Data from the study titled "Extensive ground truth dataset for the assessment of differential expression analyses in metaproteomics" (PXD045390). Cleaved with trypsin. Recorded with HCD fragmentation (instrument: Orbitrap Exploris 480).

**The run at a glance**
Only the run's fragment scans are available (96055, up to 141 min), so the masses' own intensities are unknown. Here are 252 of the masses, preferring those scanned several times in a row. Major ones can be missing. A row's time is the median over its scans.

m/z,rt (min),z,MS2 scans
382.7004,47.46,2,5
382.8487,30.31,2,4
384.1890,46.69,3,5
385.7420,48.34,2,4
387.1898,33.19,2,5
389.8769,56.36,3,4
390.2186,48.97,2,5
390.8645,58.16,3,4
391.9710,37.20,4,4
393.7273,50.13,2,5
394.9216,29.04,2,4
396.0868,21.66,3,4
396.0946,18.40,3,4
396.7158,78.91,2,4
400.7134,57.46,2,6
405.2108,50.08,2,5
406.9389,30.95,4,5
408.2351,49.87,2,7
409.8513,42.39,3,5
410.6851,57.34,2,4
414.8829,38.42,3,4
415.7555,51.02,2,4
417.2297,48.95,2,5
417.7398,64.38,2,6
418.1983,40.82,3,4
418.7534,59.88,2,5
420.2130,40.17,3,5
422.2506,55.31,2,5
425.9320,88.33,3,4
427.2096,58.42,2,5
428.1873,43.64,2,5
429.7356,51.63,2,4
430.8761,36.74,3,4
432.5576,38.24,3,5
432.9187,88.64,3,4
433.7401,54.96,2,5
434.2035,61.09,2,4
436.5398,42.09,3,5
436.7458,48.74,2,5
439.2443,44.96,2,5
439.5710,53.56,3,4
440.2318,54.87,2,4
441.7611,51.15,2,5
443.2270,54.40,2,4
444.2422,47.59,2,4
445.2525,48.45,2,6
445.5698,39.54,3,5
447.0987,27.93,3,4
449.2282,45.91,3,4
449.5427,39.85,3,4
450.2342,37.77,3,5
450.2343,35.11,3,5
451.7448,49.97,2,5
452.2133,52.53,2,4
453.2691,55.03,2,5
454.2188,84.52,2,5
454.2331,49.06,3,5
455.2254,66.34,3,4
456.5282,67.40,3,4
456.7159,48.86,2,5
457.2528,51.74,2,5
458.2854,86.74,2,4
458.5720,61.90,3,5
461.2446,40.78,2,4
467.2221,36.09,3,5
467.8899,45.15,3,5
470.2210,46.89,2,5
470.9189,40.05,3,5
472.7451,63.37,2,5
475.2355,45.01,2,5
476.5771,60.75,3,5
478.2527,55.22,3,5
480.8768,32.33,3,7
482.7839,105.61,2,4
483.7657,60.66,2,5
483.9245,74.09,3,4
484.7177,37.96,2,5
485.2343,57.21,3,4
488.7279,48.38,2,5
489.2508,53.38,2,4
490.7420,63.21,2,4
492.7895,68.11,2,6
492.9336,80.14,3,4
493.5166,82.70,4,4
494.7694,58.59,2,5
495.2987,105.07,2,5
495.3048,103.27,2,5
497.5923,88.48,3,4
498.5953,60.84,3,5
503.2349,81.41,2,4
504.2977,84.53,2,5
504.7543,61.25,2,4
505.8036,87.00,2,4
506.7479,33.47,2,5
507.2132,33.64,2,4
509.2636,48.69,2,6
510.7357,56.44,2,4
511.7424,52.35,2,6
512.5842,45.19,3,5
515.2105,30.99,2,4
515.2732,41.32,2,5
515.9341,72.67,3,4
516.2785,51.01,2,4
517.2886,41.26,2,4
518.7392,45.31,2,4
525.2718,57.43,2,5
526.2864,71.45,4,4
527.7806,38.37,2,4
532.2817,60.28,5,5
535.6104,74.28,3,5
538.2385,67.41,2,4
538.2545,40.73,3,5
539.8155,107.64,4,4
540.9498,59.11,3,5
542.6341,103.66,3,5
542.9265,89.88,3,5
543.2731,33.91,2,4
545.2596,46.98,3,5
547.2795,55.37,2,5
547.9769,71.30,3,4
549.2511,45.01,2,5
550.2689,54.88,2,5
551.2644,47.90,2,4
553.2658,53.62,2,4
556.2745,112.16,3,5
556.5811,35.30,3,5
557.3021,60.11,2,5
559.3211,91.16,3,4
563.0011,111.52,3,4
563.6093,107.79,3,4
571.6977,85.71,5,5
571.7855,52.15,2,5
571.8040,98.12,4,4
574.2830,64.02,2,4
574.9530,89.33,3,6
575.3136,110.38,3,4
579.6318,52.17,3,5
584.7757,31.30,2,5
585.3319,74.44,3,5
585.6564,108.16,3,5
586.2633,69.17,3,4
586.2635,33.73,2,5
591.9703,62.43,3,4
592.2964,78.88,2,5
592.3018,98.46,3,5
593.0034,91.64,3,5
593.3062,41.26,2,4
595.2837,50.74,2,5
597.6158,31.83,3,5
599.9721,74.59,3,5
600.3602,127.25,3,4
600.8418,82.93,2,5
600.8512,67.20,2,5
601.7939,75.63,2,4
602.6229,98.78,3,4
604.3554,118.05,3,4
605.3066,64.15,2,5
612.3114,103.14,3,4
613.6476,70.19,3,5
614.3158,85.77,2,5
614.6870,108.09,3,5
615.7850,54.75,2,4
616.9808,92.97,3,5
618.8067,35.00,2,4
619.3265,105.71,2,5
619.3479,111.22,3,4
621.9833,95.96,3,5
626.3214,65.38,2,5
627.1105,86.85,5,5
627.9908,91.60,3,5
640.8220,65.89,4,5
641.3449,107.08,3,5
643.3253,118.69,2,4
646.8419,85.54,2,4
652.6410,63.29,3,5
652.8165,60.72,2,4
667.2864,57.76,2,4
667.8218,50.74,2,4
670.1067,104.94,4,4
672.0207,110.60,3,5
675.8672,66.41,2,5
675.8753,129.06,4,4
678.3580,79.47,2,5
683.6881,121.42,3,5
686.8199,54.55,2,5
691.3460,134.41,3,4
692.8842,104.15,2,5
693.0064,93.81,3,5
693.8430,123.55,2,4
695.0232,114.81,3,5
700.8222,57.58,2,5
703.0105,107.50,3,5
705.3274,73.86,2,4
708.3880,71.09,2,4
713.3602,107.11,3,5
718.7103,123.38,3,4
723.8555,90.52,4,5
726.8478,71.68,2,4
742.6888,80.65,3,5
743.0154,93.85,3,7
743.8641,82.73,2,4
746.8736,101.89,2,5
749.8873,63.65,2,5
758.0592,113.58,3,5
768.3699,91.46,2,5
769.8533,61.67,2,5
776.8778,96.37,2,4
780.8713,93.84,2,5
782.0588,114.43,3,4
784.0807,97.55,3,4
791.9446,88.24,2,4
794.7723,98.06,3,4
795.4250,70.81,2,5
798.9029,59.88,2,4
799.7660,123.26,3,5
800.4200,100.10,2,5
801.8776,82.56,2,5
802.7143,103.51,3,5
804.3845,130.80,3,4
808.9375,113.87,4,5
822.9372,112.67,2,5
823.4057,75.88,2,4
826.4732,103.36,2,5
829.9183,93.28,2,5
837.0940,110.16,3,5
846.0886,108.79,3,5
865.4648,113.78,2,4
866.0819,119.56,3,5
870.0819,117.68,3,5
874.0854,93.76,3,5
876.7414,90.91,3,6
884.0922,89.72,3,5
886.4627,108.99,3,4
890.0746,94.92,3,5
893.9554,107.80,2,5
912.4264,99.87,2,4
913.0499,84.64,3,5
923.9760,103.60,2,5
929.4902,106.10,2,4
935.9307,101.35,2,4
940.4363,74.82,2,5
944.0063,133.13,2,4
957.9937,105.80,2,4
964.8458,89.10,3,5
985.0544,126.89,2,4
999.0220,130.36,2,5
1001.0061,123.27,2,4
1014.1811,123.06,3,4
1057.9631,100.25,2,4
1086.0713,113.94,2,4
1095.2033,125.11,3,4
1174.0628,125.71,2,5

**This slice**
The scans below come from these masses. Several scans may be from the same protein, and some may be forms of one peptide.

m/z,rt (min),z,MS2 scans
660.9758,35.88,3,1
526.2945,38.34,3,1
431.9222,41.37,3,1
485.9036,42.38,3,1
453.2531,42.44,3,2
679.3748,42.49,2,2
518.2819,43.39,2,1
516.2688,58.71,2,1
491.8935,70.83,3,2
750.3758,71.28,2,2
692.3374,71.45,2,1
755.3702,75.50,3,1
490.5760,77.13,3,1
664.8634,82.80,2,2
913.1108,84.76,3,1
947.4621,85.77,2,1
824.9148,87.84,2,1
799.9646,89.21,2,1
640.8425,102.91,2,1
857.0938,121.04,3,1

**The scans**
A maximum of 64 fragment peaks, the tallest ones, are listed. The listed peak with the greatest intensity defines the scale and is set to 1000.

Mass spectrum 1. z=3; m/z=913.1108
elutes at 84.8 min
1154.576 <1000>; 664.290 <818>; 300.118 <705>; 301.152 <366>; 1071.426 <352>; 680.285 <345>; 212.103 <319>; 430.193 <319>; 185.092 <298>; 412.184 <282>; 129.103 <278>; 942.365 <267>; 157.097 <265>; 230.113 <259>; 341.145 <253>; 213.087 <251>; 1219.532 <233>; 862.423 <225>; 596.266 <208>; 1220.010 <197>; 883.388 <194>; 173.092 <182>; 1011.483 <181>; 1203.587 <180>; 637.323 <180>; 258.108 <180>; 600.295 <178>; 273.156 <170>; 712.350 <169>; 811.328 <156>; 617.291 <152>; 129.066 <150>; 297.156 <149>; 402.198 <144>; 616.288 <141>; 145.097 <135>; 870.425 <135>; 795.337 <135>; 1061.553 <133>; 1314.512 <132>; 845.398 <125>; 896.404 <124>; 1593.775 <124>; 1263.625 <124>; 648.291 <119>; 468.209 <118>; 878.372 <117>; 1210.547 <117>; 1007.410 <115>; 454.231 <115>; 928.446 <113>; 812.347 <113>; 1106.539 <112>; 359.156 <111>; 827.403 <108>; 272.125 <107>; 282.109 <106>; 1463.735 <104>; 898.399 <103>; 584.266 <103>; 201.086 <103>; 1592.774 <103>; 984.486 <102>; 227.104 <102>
Interpretation: ATGAEPGGELYVESLSDAKGPAPTYEK 0.90
Protein: Solute-binding component of ABC transporter (RL1049, Q1MKF9, Rhizobium johnstonii)
Interpreted peaks: y1-H2O = 129.103, a2 = 145.097, b2 = 173.092, b3-H2O = 212.103, b3 = 230.113, internal GAE = 258.108, a4 = 273.156, b4 = 301.152, internal EPGG = 341.145, internal TGAE = 359.156, a5 = 402.198, b5-H2O = 412.184, b5 = 430.193, internal PGGEL = 454.231, b7 = 584.266, internal PGGELY = 617.291, y5 = 637.323, y8-NH3 = 845.398, y8 = 862.423, y18++ = 984.486, y10 = 1061.553, y22++ = 1154.576, y12 = 1263.625, y14 = 1463.735, y15 = 1592.774, y15 13C = 1593.775
Apparently also in the isolation window: SPDPAQSEAKPEADGWEMM(+15.99)PGM(+15.99)MGR/3 at m/z 913.05, with b2 = 185.092, b3 = 300.118, b5 = 468.209, b6 = 596.266, y6 = 664.290, y7 = 811.328, y8 = 942.365, y11 = 1314.512

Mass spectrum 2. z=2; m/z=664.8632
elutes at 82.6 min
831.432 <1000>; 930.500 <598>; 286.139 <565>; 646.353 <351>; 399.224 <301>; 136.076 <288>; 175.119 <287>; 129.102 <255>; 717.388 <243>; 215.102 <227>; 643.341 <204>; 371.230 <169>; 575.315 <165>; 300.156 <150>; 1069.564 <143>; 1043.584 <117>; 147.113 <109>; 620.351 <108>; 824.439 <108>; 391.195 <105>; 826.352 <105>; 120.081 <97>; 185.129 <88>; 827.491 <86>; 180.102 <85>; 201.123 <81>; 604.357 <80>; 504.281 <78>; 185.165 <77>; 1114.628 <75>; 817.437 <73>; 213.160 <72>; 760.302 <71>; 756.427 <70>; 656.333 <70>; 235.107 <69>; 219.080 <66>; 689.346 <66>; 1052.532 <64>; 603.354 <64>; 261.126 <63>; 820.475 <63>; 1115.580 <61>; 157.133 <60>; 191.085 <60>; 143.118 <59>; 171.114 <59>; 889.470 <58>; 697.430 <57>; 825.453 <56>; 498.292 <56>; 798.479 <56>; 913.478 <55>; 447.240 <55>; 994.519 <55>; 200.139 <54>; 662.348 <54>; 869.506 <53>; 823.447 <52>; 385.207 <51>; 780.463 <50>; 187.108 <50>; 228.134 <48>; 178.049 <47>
Interpretation: VDALVNAAAITDR 0.99
Protein: Short-chain dehydrogenase/reductase (RL4239, Q1MBF5, Rhizobium johnstonii)
Interpreted peaks: internal AL-CO = 157.133, y1 = 175.119, internal AL = 185.129, internal LV-CO = 185.165, a2 = 187.108, internal LV = 213.160, b2 = 215.102, b3 = 286.139, internal DAL = 300.156, a4 = 371.230, y3 = 391.195, b4 = 399.224, b5 = 498.292, y4 = 504.281, y5 = 575.315, y6 = 646.353, y7 = 717.388, b9 = 825.453, y8 = 831.432, y9-NH3 = 913.478, y9 = 930.500, y10 = 1043.584, y11 = 1114.628

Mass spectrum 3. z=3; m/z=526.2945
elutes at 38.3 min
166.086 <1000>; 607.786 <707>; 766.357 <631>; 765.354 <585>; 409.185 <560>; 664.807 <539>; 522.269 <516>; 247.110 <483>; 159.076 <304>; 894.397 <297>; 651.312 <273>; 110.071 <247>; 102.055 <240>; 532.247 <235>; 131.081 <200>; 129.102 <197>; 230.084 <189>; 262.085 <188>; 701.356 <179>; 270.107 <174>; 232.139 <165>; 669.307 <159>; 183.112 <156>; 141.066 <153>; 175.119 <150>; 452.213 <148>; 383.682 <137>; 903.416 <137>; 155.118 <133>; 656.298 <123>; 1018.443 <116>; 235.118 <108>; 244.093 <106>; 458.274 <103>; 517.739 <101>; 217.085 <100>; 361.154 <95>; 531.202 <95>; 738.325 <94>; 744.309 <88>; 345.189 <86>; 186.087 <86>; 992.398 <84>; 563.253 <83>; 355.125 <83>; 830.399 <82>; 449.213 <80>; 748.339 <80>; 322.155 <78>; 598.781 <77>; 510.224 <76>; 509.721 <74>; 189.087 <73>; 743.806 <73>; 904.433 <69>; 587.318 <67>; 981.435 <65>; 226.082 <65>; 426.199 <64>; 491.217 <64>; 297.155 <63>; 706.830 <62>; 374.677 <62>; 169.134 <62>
Interpretation: no confident match
Several fragments fit a peptide of similar m/z: ASENELSM(+15.99)R/2 at m/z 526.74, with b2 = 159.076, y1 = 175.119, y2 = 322.155, y3 = 409.185, y4 = 522.269, b5 = 531.202, y5 = 651.312, y6 = 765.354, y7 = 894.397, y8 = 981.435

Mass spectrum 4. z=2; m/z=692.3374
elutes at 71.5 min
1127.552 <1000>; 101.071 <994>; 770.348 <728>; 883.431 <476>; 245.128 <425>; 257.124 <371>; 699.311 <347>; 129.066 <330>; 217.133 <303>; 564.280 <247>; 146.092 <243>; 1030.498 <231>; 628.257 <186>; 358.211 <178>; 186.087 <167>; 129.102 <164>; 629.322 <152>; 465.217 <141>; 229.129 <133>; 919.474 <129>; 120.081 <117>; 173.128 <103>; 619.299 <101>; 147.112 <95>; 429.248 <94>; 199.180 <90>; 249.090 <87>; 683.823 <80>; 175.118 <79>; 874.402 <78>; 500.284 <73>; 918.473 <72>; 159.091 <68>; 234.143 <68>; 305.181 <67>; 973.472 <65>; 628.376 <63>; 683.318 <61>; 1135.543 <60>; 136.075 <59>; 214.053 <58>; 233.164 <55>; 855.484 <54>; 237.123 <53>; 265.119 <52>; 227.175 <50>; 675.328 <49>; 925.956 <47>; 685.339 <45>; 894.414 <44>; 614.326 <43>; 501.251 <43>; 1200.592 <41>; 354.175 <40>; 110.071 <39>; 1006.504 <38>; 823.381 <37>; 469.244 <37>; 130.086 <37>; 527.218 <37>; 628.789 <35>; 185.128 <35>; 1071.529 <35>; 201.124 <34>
Interpretation: AGQPFIAAYC(+57.02)ASK 0.99
Protein: Short-chain dehydrogenase/reductase (RL4239, Q1MBF5, Rhizobium johnstonii)
Interpreted peaks: a2 = 101.071, immonium F = 120.081, b2 = 129.066, y1-H2O = 129.102, y1-NH3 = 130.086, immonium Y = 136.075, y1 = 147.112, internal IA = 185.128, internal GQ = 186.087, internal PF-CO = 217.133, a3 = 229.129, y2 = 234.143, internal PF = 245.128, b3 = 257.124, y3 = 305.181, b4 = 354.175, internal PFI = 358.211, internal PFIA = 429.248, internal PFIAA = 500.284, y10++ = 564.280, b6 = 614.326, y11-H2O++ = 619.299, precursor-NH3++ = 683.823, y6 = 699.311, y7 = 770.348, y8 = 883.431, y9 = 1030.498, y10 = 1127.552

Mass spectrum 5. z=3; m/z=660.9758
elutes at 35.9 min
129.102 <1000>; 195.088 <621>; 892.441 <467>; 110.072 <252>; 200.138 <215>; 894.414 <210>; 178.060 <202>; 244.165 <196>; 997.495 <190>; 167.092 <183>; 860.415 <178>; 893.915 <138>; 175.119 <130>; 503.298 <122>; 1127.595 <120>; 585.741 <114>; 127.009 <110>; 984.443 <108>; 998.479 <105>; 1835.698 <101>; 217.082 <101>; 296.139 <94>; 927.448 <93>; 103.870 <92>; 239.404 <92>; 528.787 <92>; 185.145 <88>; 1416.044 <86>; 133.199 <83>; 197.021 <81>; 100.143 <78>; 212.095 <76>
Interpretation: unknown

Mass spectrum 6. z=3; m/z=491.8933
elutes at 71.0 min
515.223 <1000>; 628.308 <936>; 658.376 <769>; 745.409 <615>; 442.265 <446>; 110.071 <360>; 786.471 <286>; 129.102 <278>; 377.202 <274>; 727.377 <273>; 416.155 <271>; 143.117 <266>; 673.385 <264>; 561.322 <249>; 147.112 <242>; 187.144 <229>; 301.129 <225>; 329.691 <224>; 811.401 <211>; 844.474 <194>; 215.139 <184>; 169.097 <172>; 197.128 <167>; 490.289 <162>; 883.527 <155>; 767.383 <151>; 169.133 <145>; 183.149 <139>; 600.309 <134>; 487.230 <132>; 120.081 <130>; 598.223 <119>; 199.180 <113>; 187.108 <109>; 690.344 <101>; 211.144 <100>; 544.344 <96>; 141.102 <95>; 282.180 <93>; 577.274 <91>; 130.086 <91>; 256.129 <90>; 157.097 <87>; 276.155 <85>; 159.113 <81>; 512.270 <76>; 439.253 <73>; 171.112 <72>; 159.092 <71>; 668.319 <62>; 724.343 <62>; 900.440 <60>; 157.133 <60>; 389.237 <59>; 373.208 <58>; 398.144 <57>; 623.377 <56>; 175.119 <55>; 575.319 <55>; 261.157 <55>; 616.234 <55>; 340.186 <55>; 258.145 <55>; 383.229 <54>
Interpretation: EYHDAPADWLEK 0.90
Protein: Short-chain dehydrogenase/reductase (RL4239, Q1MBF5, Rhizobium johnstonii)
Interpreted peaks: immonium H = 110.071, y1-H2O = 129.102, y1-NH3 = 130.086, y1 = 147.112, immonium W = 159.092, y2-H2O = 258.145, y2 = 276.155, y3 = 389.237, y4 = 575.319, b5-H2O = 598.223, b5 = 616.234, y5 = 690.344
Apparently also in the isolation window: HYDVIVSPAITEK/3 at m/z 491.26, with b2 = 301.129, y3 = 377.202, b3 = 416.155, y4 = 490.289, b4 = 515.223, y5 = 561.322, b5 = 628.308, y6 = 658.376, b6 = 727.377, y7 = 745.409, y8 = 844.474

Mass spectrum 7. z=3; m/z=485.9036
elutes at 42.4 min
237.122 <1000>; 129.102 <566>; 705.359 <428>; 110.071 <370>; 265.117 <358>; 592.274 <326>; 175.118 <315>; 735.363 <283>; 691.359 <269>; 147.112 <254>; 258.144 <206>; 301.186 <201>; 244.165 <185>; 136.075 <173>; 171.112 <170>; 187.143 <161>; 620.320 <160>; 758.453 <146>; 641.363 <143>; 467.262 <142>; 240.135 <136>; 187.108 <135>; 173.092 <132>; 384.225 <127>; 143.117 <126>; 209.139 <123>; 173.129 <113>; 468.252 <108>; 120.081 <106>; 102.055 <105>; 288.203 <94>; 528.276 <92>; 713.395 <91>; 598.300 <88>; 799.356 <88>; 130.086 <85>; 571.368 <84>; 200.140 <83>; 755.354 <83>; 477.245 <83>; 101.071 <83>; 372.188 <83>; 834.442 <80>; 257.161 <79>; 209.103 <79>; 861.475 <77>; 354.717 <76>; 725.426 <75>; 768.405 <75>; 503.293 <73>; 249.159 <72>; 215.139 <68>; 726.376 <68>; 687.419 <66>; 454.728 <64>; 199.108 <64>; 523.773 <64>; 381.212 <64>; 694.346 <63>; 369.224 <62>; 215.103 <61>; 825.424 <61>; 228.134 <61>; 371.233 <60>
Interpretation: no reliable match

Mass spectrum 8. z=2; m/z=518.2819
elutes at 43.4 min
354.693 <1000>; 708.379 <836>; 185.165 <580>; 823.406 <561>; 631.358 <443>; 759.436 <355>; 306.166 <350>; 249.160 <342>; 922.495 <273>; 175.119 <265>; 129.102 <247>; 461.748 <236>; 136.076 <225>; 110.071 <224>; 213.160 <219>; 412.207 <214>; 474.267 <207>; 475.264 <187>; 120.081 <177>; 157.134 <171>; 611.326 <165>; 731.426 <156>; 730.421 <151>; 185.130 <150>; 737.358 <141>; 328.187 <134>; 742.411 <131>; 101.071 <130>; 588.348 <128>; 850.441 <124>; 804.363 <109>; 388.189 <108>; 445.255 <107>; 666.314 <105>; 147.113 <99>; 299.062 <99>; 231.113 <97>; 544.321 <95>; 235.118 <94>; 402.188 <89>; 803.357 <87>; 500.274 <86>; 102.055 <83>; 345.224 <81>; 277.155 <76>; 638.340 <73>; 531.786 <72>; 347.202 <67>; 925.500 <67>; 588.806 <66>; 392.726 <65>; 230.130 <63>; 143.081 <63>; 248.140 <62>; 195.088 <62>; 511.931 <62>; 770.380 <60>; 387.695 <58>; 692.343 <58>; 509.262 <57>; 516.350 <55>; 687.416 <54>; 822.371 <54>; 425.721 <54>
Interpretation: LVDPHEVAR 0.99
Protein: Short-chain dehydrogenase/reductase (RL4239, Q1MBF5, Rhizobium johnstonii)
Interpreted peaks: immonium E = 102.055, immonium H = 110.071, y1 = 175.119, a2 = 185.165, b2 = 213.160, internal PH = 235.118, y5++ = 306.166, b3 = 328.187, y3 = 345.224, y6++ = 354.693, y7++ = 412.207, y4 = 474.267, y5 = 611.326, y6 = 708.379, y7 = 823.406
Apparently also in the isolation window: AKAEAQGKPADSTEVLQATR/4 at m/z 518.53, with y3 = 347.202, y4 = 475.264, y5 = 588.348, y6 = 687.416

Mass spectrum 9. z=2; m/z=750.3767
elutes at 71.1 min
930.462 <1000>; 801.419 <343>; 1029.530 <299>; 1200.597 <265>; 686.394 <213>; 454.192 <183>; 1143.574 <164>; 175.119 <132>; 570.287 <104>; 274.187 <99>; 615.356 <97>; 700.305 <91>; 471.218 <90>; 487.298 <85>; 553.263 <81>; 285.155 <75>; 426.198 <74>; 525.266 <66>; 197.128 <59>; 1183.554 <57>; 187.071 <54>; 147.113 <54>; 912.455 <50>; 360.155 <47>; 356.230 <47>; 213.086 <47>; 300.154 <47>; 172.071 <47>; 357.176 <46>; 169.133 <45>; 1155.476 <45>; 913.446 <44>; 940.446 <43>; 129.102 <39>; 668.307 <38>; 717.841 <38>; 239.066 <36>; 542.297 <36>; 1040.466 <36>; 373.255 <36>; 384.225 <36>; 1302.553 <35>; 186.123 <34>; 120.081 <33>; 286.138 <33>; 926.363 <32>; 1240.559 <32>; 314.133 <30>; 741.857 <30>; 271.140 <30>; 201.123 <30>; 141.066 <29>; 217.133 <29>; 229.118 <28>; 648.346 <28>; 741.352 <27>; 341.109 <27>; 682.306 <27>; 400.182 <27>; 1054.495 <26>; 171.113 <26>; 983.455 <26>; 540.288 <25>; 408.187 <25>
Interpretation: ADLGNVEDAQNVVR 0.99
Protein: Short-chain dehydrogenase/reductase (RL4239, Q1MBF5, Rhizobium johnstonii)
Interpreted peaks: internal LG = 171.113, internal GN = 172.071, y1 = 175.119, b2 = 187.071, internal DL-CO = 201.123, internal DL = 229.118, internal GNV = 271.140, y2 = 274.187, internal LGN = 285.155, internal DLG = 286.138, b3 = 300.154, y3-NH3 = 356.230, b4 = 357.176, y3 = 373.255, internal LGNV = 384.225, internal DLGN = 400.182, b5-NH3 = 454.192, b5 = 471.218, y4 = 487.298, b6-NH3 = 553.263, b6 = 570.287, y5 = 615.356, b7-NH3 = 682.306, y6 = 686.394, precursor-NH3++ = 741.857, y7 = 801.419, y8-H2O = 912.455, y8 = 930.462, y9 = 1029.530, y10 = 1143.574, y11 = 1200.597

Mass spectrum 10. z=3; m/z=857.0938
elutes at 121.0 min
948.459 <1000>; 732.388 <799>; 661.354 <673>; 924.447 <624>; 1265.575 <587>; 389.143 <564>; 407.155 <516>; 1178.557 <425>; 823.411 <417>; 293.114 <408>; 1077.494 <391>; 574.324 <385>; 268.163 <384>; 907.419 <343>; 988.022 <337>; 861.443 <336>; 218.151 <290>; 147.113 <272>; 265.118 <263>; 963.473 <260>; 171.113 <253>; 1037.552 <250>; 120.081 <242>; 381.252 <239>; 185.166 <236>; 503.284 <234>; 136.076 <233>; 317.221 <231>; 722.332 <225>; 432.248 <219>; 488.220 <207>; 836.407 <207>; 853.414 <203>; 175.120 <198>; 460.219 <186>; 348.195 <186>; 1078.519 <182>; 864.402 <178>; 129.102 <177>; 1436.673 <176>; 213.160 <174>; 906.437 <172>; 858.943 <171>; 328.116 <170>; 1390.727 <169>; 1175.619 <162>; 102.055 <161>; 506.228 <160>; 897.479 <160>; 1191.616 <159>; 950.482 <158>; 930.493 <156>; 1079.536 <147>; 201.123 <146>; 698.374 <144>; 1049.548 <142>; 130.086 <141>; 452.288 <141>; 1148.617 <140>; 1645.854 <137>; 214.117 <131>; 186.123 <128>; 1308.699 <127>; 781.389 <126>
Interpretation: EYNVSFLAPLGLSTESEASAADVAK 0.99
Protein: Solute-binding component of ABC transporter (RL1049, Q1MKF9, Rhizobium johnstonii)
Interpreted peaks: a1 = 102.055, immonium F = 120.081, y1-H2O = 129.102, y1-NH3 = 130.086, immonium Y = 136.076, y1 = 147.113, internal LG = 171.113, internal NV-CO = 186.123, y2-NH3 = 201.123, internal NV = 214.117, y2 = 218.151, a2 = 265.118, b2 = 293.114, y3 = 317.221, internal SFL = 348.195, internal PLGL = 381.252, b3-H2O = 389.143, b3 = 407.155, y4 = 432.248, b4-H2O = 488.220, y5 = 503.284, b4 = 506.228, y6 = 574.324, y7 = 661.354, y8 = 732.388, y17++ = 823.411, b7 = 853.414, y18++ = 858.943, y9 = 861.443, b8-H2O = 906.437, b8-NH3 = 907.419, b8 = 924.447, y10 = 948.459, y11 = 1077.494, y12 = 1178.557, b11 = 1191.616, y13 = 1265.575, y17 = 1645.854

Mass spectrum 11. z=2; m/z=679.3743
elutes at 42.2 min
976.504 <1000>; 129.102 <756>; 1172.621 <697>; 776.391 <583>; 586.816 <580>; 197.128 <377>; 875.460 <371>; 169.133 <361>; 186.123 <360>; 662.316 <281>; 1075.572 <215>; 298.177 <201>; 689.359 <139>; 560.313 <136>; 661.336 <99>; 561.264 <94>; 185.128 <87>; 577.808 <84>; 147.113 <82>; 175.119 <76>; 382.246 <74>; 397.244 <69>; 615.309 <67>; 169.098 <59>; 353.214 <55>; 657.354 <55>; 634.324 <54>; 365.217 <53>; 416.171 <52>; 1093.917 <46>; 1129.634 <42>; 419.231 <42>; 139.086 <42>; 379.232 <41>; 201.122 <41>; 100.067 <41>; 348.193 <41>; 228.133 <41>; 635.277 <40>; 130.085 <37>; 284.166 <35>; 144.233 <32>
Interpretation: GKPVTVSEGINTR 0.99
Protein: Solute-binding component of ABC transporter (RL1049, Q1MKF9, Rhizobium johnstonii)
Interpreted peaks: b2-NH3 = 169.098, internal PV-CO = 169.133, y1 = 175.119, b2 = 186.123, internal PV = 197.128, internal VT = 201.122, internal IN = 228.133, internal PVT = 298.177, b4-NH3 = 365.217, b4 = 382.246, internal PVTV = 397.244, b9-H2O++ = 419.231, y5 = 560.313, y11-H2O++ = 577.808, y11++ = 586.816, y6 = 689.359, y7 = 776.391, y8 = 875.460, y9 = 976.504, y10 = 1075.572, y11 = 1172.621

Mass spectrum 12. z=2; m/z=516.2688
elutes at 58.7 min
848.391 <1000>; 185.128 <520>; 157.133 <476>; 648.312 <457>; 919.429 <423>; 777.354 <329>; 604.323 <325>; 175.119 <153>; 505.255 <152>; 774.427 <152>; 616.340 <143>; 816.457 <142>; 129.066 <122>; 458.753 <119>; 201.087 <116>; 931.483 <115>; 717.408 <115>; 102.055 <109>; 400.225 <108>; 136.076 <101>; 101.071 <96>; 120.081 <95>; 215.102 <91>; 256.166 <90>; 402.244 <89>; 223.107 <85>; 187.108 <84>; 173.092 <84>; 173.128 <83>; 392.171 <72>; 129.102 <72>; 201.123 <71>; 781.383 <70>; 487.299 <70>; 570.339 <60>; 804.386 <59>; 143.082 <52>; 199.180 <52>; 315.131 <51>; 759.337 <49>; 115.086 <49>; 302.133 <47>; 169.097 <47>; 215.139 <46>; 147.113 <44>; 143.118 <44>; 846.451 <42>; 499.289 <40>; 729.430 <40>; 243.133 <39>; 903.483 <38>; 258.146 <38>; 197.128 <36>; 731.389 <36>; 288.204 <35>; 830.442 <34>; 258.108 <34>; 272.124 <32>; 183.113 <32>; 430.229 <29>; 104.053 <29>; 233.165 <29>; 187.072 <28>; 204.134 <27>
Interpretation: GAEGIVIC(+57.02)GR 0.99
Protein: Short-chain dehydrogenase/reductase (RL4239, Q1MBF5, Rhizobium johnstonii)
Interpreted peaks: a2 = 101.071, immonium E = 102.055, b2 = 129.066, y1 = 175.119, b3 = 258.108, b4 = 315.131, y3 = 392.171, y4 = 505.255, y5 = 604.323, y6 = 717.408, y7 = 774.427
Apparently also in the isolation window: VDSLELQAR/2 at m/z 515.78, with b2 = 215.102, b3 = 302.133, y4 = 487.299, y5 = 616.340, y6 = 729.430, y7 = 816.457, y8 = 931.483

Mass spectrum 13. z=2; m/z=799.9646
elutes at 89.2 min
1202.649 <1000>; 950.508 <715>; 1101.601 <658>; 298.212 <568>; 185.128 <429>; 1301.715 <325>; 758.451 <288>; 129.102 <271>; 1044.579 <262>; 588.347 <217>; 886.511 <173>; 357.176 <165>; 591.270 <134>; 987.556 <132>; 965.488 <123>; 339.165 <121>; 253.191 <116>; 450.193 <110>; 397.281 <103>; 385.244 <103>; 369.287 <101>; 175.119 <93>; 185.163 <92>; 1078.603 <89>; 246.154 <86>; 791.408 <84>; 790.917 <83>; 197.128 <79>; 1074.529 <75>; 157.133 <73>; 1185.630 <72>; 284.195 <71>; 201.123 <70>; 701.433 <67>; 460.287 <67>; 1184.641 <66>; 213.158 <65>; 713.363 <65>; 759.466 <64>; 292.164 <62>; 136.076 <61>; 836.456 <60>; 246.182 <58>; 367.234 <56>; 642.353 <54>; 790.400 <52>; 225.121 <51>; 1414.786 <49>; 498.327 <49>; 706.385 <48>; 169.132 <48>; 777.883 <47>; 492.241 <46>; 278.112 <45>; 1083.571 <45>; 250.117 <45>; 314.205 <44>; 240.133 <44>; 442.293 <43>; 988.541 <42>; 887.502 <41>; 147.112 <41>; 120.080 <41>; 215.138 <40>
Interpretation: IAIVTGGTQGLGATIAR 0.99
Protein: Short-chain dehydrogenase/reductase (RL4239, Q1MBF5, Rhizobium johnstonii)
Interpreted peaks: a2 = 157.133, y1 = 175.119, b2 = 185.128, internal IV-CO = 185.163, internal TI-H2O = 197.128, internal VT = 201.123, internal IV = 213.158, internal TI = 215.138, y2 = 246.154, internal AIV = 284.195, b3 = 298.212, internal IVT = 314.205, a4 = 369.287, internal AIVT = 385.244, b4 = 397.281, y4 = 460.287, b5 = 498.327, y6 = 588.347, y14-H2O++ = 642.353, y7 = 701.433, y8 = 758.451, y9 = 886.511, y10 = 987.556, y11 = 1044.579, y12 = 1101.601, y13-H2O = 1184.641, y13-NH3 = 1185.630, y13 = 1202.649, y14 = 1301.715

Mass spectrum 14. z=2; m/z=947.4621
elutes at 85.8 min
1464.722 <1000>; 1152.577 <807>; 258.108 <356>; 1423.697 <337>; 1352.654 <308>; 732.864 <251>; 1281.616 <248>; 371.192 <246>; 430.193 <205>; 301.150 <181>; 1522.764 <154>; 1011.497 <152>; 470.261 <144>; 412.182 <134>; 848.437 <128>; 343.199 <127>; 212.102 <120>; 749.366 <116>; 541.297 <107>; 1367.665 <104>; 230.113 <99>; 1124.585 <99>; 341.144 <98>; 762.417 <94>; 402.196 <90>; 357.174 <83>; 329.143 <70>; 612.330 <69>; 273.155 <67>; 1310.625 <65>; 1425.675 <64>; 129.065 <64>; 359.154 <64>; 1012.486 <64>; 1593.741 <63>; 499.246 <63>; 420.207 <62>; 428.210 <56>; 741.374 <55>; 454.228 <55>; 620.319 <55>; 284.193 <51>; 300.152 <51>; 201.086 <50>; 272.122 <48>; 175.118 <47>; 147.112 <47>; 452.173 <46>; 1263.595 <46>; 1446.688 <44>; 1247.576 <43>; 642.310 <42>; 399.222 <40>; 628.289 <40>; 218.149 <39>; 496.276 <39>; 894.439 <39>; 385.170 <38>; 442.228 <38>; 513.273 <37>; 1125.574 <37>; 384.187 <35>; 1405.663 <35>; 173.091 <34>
Compared with scan 1, the neutral mass is about 843.40 Da lighter. Shared peaks include scan 1's b2, b3, b4 and b5. Shifted by that mass, divided by the ion's charge: that scan's y10 to 218.149 (y2 here), y14 to 620.319 (y6 here), y15 to 749.366 (y7 here), y22++ to 732.864 (y14++ here).
Interpretation: ATGAEPGGELYVESLSDAK 0.99
Protein: Solute-binding component of ABC transporter (RL1049, Q1MKF9, Rhizobium johnstonii)
Interpreted peaks: internal GA = 129.065, y1 = 147.112, b2 = 173.091, internal AE = 201.086, b3-H2O = 212.102, y2 = 218.149, b3 = 230.113, internal GAE = 258.108, a4 = 273.155, internal GEL = 300.152, b4 = 301.150, internal EPGG = 341.144, internal GGEL = 357.174, internal TGAE = 359.154, y4-H2O = 402.196, b5-H2O = 412.182, y4 = 420.207, b5 = 430.193, internal PGGEL = 454.228, y6 = 620.319, y14++ = 732.864, y7 = 749.366, y8 = 848.437, y9 = 1011.497, y10 = 1124.585, y13 = 1367.665, y14 = 1464.722

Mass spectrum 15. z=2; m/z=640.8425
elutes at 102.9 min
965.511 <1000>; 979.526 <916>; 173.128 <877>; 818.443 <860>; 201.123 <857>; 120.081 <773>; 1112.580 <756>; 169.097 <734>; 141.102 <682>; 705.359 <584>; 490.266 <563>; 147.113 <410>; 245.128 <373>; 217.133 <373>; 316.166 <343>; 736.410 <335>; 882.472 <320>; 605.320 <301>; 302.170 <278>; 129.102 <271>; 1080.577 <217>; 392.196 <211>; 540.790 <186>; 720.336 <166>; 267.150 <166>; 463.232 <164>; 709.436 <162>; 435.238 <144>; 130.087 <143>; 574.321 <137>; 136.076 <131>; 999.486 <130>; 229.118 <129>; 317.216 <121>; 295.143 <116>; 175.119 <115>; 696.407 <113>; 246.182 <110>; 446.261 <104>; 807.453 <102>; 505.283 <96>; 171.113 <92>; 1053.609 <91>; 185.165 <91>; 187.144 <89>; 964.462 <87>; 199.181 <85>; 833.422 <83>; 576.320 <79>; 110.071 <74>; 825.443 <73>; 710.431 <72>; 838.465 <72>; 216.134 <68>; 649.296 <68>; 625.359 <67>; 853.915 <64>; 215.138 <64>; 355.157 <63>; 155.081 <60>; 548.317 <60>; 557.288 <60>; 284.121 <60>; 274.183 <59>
Interpretation: APFFLMQEAVK 0.99
Protein: Short-chain dehydrogenase/reductase (RL4239, Q1MBF5, Rhizobium johnstonii)
Interpreted peaks: immonium F = 120.081, y1-H2O = 129.102, y1-NH3 = 130.087, a2 = 141.102, y1 = 147.113, b2 = 169.097, internal AV = 171.113, internal PF-CO = 217.133, internal PF = 245.128, y2 = 246.182, internal FF-CO = 267.150, internal FF = 295.143, b3 = 316.166, y3 = 317.216, internal PFF = 392.196, a4 = 435.238, y4 = 446.261, b4 = 463.232, internal PFFL = 505.283, y5-NH3 = 557.288, y5 = 574.321, b5 = 576.320, y10++ = 605.320, y6 = 705.359, y7 = 818.443, b8 = 964.462, y8 = 965.511, y9 = 1112.580
Apparently also in the isolation window: SITPGEAFFAIK/2 at m/z 640.85, with b2 = 201.123, b3 = 302.170, y6 = 696.407, y8 = 882.472, y9 = 979.526, y10 = 1080.577

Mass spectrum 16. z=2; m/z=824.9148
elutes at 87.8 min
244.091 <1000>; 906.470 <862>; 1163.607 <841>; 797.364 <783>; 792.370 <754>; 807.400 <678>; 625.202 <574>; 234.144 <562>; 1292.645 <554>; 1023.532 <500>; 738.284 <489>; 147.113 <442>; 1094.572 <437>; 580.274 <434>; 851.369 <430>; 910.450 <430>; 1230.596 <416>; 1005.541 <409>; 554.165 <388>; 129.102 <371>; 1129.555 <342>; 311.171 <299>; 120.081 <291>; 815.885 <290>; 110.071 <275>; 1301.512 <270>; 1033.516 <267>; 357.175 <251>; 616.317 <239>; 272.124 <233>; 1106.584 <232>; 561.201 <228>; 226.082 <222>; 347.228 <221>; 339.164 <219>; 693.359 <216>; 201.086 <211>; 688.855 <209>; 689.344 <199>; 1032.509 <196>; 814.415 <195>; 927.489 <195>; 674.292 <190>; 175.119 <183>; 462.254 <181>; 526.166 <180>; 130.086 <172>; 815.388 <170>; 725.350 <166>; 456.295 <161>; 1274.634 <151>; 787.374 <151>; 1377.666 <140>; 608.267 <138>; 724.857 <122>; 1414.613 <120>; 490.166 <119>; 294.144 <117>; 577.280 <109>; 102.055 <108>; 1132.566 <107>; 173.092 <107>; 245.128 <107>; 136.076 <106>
Interpretation: ENIEGTVVNIGSMSAK 0.99
Protein: Short-chain dehydrogenase/reductase (RL4239, Q1MBF5, Rhizobium johnstonii)
Interpreted peaks: a1 = 102.055, y1-H2O = 129.102, y1-NH3 = 130.086, y1 = 147.113, b2-H2O = 226.082, b2 = 244.091, b3-H2O = 339.164, b3 = 357.175, y6 = 580.274, y7 = 693.359, b7-H2O = 725.350, y8 = 807.400, y9 = 906.470, y10 = 1005.541, y11 = 1106.584, y12 = 1163.607, y13-H2O = 1274.634, y13 = 1292.645

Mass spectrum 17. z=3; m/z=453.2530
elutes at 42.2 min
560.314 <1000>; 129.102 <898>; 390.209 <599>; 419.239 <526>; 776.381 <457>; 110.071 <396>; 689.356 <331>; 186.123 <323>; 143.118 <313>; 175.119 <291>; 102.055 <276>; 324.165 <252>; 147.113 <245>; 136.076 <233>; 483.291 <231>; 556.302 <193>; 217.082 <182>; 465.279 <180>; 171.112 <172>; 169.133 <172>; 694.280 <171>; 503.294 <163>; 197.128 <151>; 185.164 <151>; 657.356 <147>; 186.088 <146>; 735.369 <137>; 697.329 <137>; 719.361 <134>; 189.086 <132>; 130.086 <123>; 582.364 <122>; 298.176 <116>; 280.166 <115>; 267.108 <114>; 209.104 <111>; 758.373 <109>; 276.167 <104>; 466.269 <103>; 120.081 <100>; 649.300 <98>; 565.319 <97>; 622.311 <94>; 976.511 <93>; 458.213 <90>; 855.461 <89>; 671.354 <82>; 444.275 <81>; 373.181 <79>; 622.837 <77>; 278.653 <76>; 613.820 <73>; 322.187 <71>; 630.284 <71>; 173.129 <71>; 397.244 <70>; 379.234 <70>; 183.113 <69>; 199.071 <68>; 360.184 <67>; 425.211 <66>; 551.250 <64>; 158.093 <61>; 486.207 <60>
The same neutral mass as scan 11, at another charge and at about the same time. Shared peaks include scan 11's b2, y1, y5, y6, y7 and y9.
Interpretation: GKPVTVSEGINTR 0.98
Protein: Solute-binding component of ABC transporter (RL1049, Q1MKF9, Rhizobium johnstonii)
Interpreted peaks: immonium E = 102.055, y1-NH3 = 158.093, y1 = 175.119, b4-NH3++ = 183.113, b2 = 186.123, y2 = 276.167, internal PVT-H2O = 280.166, internal PVT = 298.176, y3-NH3 = 373.181, y3 = 390.209, internal PVTV = 397.244, b5-H2O = 465.279, b5-NH3 = 466.269, b5 = 483.291, y4 = 503.294, y5 = 560.314, b6 = 582.364, y6-H2O = 671.354, y6 = 689.356, y7-H2O = 758.373, y7 = 776.381, b9 = 855.461, y9 = 976.511

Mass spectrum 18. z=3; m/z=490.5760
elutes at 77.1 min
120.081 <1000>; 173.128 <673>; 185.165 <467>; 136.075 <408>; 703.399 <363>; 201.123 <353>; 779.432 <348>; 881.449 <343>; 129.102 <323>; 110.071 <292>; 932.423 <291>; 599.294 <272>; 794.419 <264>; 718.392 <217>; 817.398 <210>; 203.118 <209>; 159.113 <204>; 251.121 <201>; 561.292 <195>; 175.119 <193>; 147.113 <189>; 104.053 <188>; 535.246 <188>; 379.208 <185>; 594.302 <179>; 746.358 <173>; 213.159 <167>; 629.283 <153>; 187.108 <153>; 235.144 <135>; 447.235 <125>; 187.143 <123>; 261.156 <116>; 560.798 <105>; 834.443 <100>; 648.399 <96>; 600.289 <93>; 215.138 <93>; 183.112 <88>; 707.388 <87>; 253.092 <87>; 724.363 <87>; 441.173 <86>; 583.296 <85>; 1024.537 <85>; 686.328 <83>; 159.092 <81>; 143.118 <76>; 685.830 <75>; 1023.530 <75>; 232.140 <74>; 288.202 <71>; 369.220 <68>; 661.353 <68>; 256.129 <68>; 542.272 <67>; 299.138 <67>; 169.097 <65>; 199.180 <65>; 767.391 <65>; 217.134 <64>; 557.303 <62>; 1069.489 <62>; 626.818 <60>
Interpretation: VLTSHDAFGYFGR 0.99
Protein: Solute-binding component of ABC transporter (RL1049, Q1MKF9, Rhizobium johnstonii)
Interpreted peaks: immonium H = 110.071, immonium F = 120.081, immonium Y = 136.075, y1 = 175.119, a2 = 185.165, b2 = 213.159, y2 = 232.140, y3 = 379.208, internal TSHD = 441.173, y9++ = 535.246, y4 = 542.272, y5 = 599.294, y11++ = 629.283, y12++ = 685.830, y12++ 13C = 686.328, b7 = 724.363, y6 = 746.358, y7 = 817.398, y8 = 932.423, y9 = 1069.489
Apparently also in the isolation window: VSSLFWNK/2 at m/z 490.76, with y1 = 147.113, b2 = 187.108, y2 = 261.156, y3 = 447.235, y4 = 594.302, y5 = 707.388, y6 = 794.419, y7 = 881.449

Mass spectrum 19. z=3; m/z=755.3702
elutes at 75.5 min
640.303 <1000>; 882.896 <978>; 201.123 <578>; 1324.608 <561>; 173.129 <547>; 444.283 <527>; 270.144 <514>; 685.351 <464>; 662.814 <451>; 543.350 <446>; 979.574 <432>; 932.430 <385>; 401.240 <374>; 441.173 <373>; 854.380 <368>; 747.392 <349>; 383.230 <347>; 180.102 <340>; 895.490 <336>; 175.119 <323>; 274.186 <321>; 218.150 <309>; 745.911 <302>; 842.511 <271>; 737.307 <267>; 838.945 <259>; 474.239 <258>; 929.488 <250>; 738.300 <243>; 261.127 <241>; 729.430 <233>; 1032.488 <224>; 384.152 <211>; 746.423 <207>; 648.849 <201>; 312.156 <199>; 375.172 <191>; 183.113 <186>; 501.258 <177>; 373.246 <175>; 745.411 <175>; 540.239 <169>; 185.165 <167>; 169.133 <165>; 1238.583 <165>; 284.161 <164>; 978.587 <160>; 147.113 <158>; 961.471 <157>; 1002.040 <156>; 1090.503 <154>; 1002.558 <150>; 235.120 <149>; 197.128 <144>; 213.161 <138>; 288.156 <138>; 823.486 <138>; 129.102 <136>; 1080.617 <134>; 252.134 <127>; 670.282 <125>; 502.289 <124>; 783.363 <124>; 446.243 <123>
Interpretation: VTSLVGPNGDPHEFEPSPADAK 0.99
Protein: Solute-binding component of ABC transporter (RL1049, Q1MKF9, Rhizobium johnstonii)
Interpreted peaks: y1-H2O = 129.102, y1 = 147.113, a2 = 173.129, b2-H2O = 183.113, b2 = 201.123, y2 = 218.150, b3-H2O = 270.144, b3 = 288.156, a4 = 373.246, b4-H2O = 383.230, internal PNGD = 384.152, b4 = 401.240, y12++ = 662.814, y7 = 685.351, y16++ = 854.380, y17++ = 882.896, y18++ = 932.430, y9 = 961.471, y20++ = 1032.488, y10 = 1090.503, y12 = 1324.608

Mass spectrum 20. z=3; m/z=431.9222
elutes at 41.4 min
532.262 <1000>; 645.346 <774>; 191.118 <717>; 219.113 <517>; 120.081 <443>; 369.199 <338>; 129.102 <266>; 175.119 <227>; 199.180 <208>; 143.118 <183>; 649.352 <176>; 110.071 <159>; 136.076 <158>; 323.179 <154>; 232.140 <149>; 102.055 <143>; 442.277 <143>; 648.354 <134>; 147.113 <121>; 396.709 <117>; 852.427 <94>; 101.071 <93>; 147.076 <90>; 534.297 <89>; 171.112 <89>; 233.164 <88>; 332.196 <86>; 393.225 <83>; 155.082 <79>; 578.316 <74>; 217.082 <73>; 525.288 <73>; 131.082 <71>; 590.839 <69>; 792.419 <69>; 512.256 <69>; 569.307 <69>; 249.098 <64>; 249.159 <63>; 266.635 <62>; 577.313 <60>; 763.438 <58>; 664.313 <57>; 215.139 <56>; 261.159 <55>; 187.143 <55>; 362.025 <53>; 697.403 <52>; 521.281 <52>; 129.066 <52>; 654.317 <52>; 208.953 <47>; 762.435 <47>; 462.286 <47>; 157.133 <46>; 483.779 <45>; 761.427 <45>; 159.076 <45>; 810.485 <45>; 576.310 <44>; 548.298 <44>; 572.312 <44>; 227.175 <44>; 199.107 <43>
Interpretation: LIEQIKGEHVK 0.90
Protein: Solute-binding component of ABC transporter (RL1049, Q1MKF9, Rhizobium johnstonii)
Interpreted peaks: immonium Q = 101.071, immonium E = 102.055, immonium H = 110.071, y1-H2O = 129.102, y1 = 147.113, a2 = 199.180, b2 = 227.175, y9-H2O++ = 525.288, y9++ = 534.297, y5 = 569.307, y10++ = 590.839, y6 = 697.403, y7 = 810.485

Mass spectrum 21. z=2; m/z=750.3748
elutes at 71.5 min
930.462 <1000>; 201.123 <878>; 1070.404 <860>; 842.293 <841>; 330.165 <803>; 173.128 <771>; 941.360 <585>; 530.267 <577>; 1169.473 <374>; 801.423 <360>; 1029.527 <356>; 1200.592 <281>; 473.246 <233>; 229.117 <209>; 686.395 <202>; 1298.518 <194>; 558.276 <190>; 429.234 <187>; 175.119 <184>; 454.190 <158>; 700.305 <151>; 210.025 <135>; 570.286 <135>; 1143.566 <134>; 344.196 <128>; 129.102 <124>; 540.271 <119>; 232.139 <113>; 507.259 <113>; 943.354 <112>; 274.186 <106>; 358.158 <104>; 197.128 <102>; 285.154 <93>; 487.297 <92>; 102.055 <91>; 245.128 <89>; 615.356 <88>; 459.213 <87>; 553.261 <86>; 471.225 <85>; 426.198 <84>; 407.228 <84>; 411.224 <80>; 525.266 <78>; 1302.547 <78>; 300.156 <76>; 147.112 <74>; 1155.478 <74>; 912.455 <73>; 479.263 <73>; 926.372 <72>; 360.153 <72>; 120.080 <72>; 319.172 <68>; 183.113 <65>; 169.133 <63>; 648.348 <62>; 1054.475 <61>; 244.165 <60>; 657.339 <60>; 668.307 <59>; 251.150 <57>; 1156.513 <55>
Same precursor as scan 9 and at about the same time. Shared peaks include scan 9's y4, y5, y6, y7, y8, y9, y10 and y11.
Interpretation: ADLGNVEDAQNVVR 0.99
Protein: Short-chain dehydrogenase/reductase (RL4239, Q1MBF5, Rhizobium johnstonii)
Interpreted peaks: immonium E = 102.055, y1 = 175.119, y2 = 274.186, internal LGN = 285.154, b3 = 300.156, b5-NH3 = 454.190, b5 = 471.225, y4 = 487.297, b6-NH3 = 553.261, b6 = 570.286, y5 = 615.356, y12++ = 657.339, y6 = 686.395, y7 = 801.423, y8-H2O = 912.455, y8 = 930.462, y9 = 1029.527, y10 = 1143.566, y11 = 1200.592

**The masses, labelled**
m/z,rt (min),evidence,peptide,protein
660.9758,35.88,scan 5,not assigned,-
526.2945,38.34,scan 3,not assigned,-
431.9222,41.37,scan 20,LIEQIKGEHVK,Solute-binding component of ABC transporter (Q1MKF9)
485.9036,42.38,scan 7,not assigned,-
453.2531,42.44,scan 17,GKPVTVSEGINTR,Solute-binding component of ABC transporter (Q1MKF9)
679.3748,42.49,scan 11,GKPVTVSEGINTR,Solute-binding component of ABC transporter (Q1MKF9)
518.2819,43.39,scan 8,LVDPHEVAR,Short-chain dehydrogenase/reductase (Q1MBF5)
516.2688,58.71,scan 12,GAEGIVIC(+57.02)GR,Short-chain dehydrogenase/reductase (Q1MBF5)
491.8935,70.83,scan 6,EYHDAPADWLEK,Short-chain dehydrogenase/reductase (Q1MBF5)
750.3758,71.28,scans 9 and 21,ADLGNVEDAQNVVR,Short-chain dehydrogenase/reductase (Q1MBF5)
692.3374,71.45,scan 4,AGQPFIAAYC(+57.02)ASK,Short-chain dehydrogenase/reductase (Q1MBF5)
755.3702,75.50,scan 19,VTSLVGPNGDPHEFEPSPADAK,Solute-binding component of ABC transporter (Q1MKF9)
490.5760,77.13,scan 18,VLTSHDAFGYFGR,Solute-binding component of ABC transporter (Q1MKF9)
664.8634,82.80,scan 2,VDALVNAAAITDR,Short-chain dehydrogenase/reductase (Q1MBF5)
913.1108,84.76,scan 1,ATGAEPGGELYVESLSDAKGPAPTYEK,Solute-binding component of ABC transporter (Q1MKF9)
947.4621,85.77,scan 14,ATGAEPGGELYVESLSDAK,Solute-binding component of ABC transporter (Q1MKF9)
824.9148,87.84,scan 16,ENIEGTVVNIGSMSAK,Short-chain dehydrogenase/reductase (Q1MBF5)
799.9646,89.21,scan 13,IAIVTGGTQGLGATIAR,Short-chain dehydrogenase/reductase (Q1MBF5)
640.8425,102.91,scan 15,APFFLMQEAVK,Short-chain dehydrogenase/reductase (Q1MBF5)
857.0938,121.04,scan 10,EYNVSFLAPLGLSTESEASAADVAK,Solute-binding component of ABC transporter (Q1MKF9)

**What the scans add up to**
- Scans 1, 10, 11, 14, 17, 18, 19 and 20: 7 peptides of Solute-binding component of ABC transporter (RL1049, Q1MKF9, Rhizobium johnstonii). These scans cover residues 51-72, 102-114, 189-237 and 256-282 of its 299 residues.
- Scans 2, 4, 6, 8, 9, 12, 13, 15, 16 and 21: 9 peptides of Short-chain dehydrogenase/reductase (RL4239, Q1MBF5, Rhizobium johnstonii). These scans cover residues 12-28, 34-43, 68-81, 90-102, 123-133, 138-166, 206-217 and 227-235 of its 273 residues.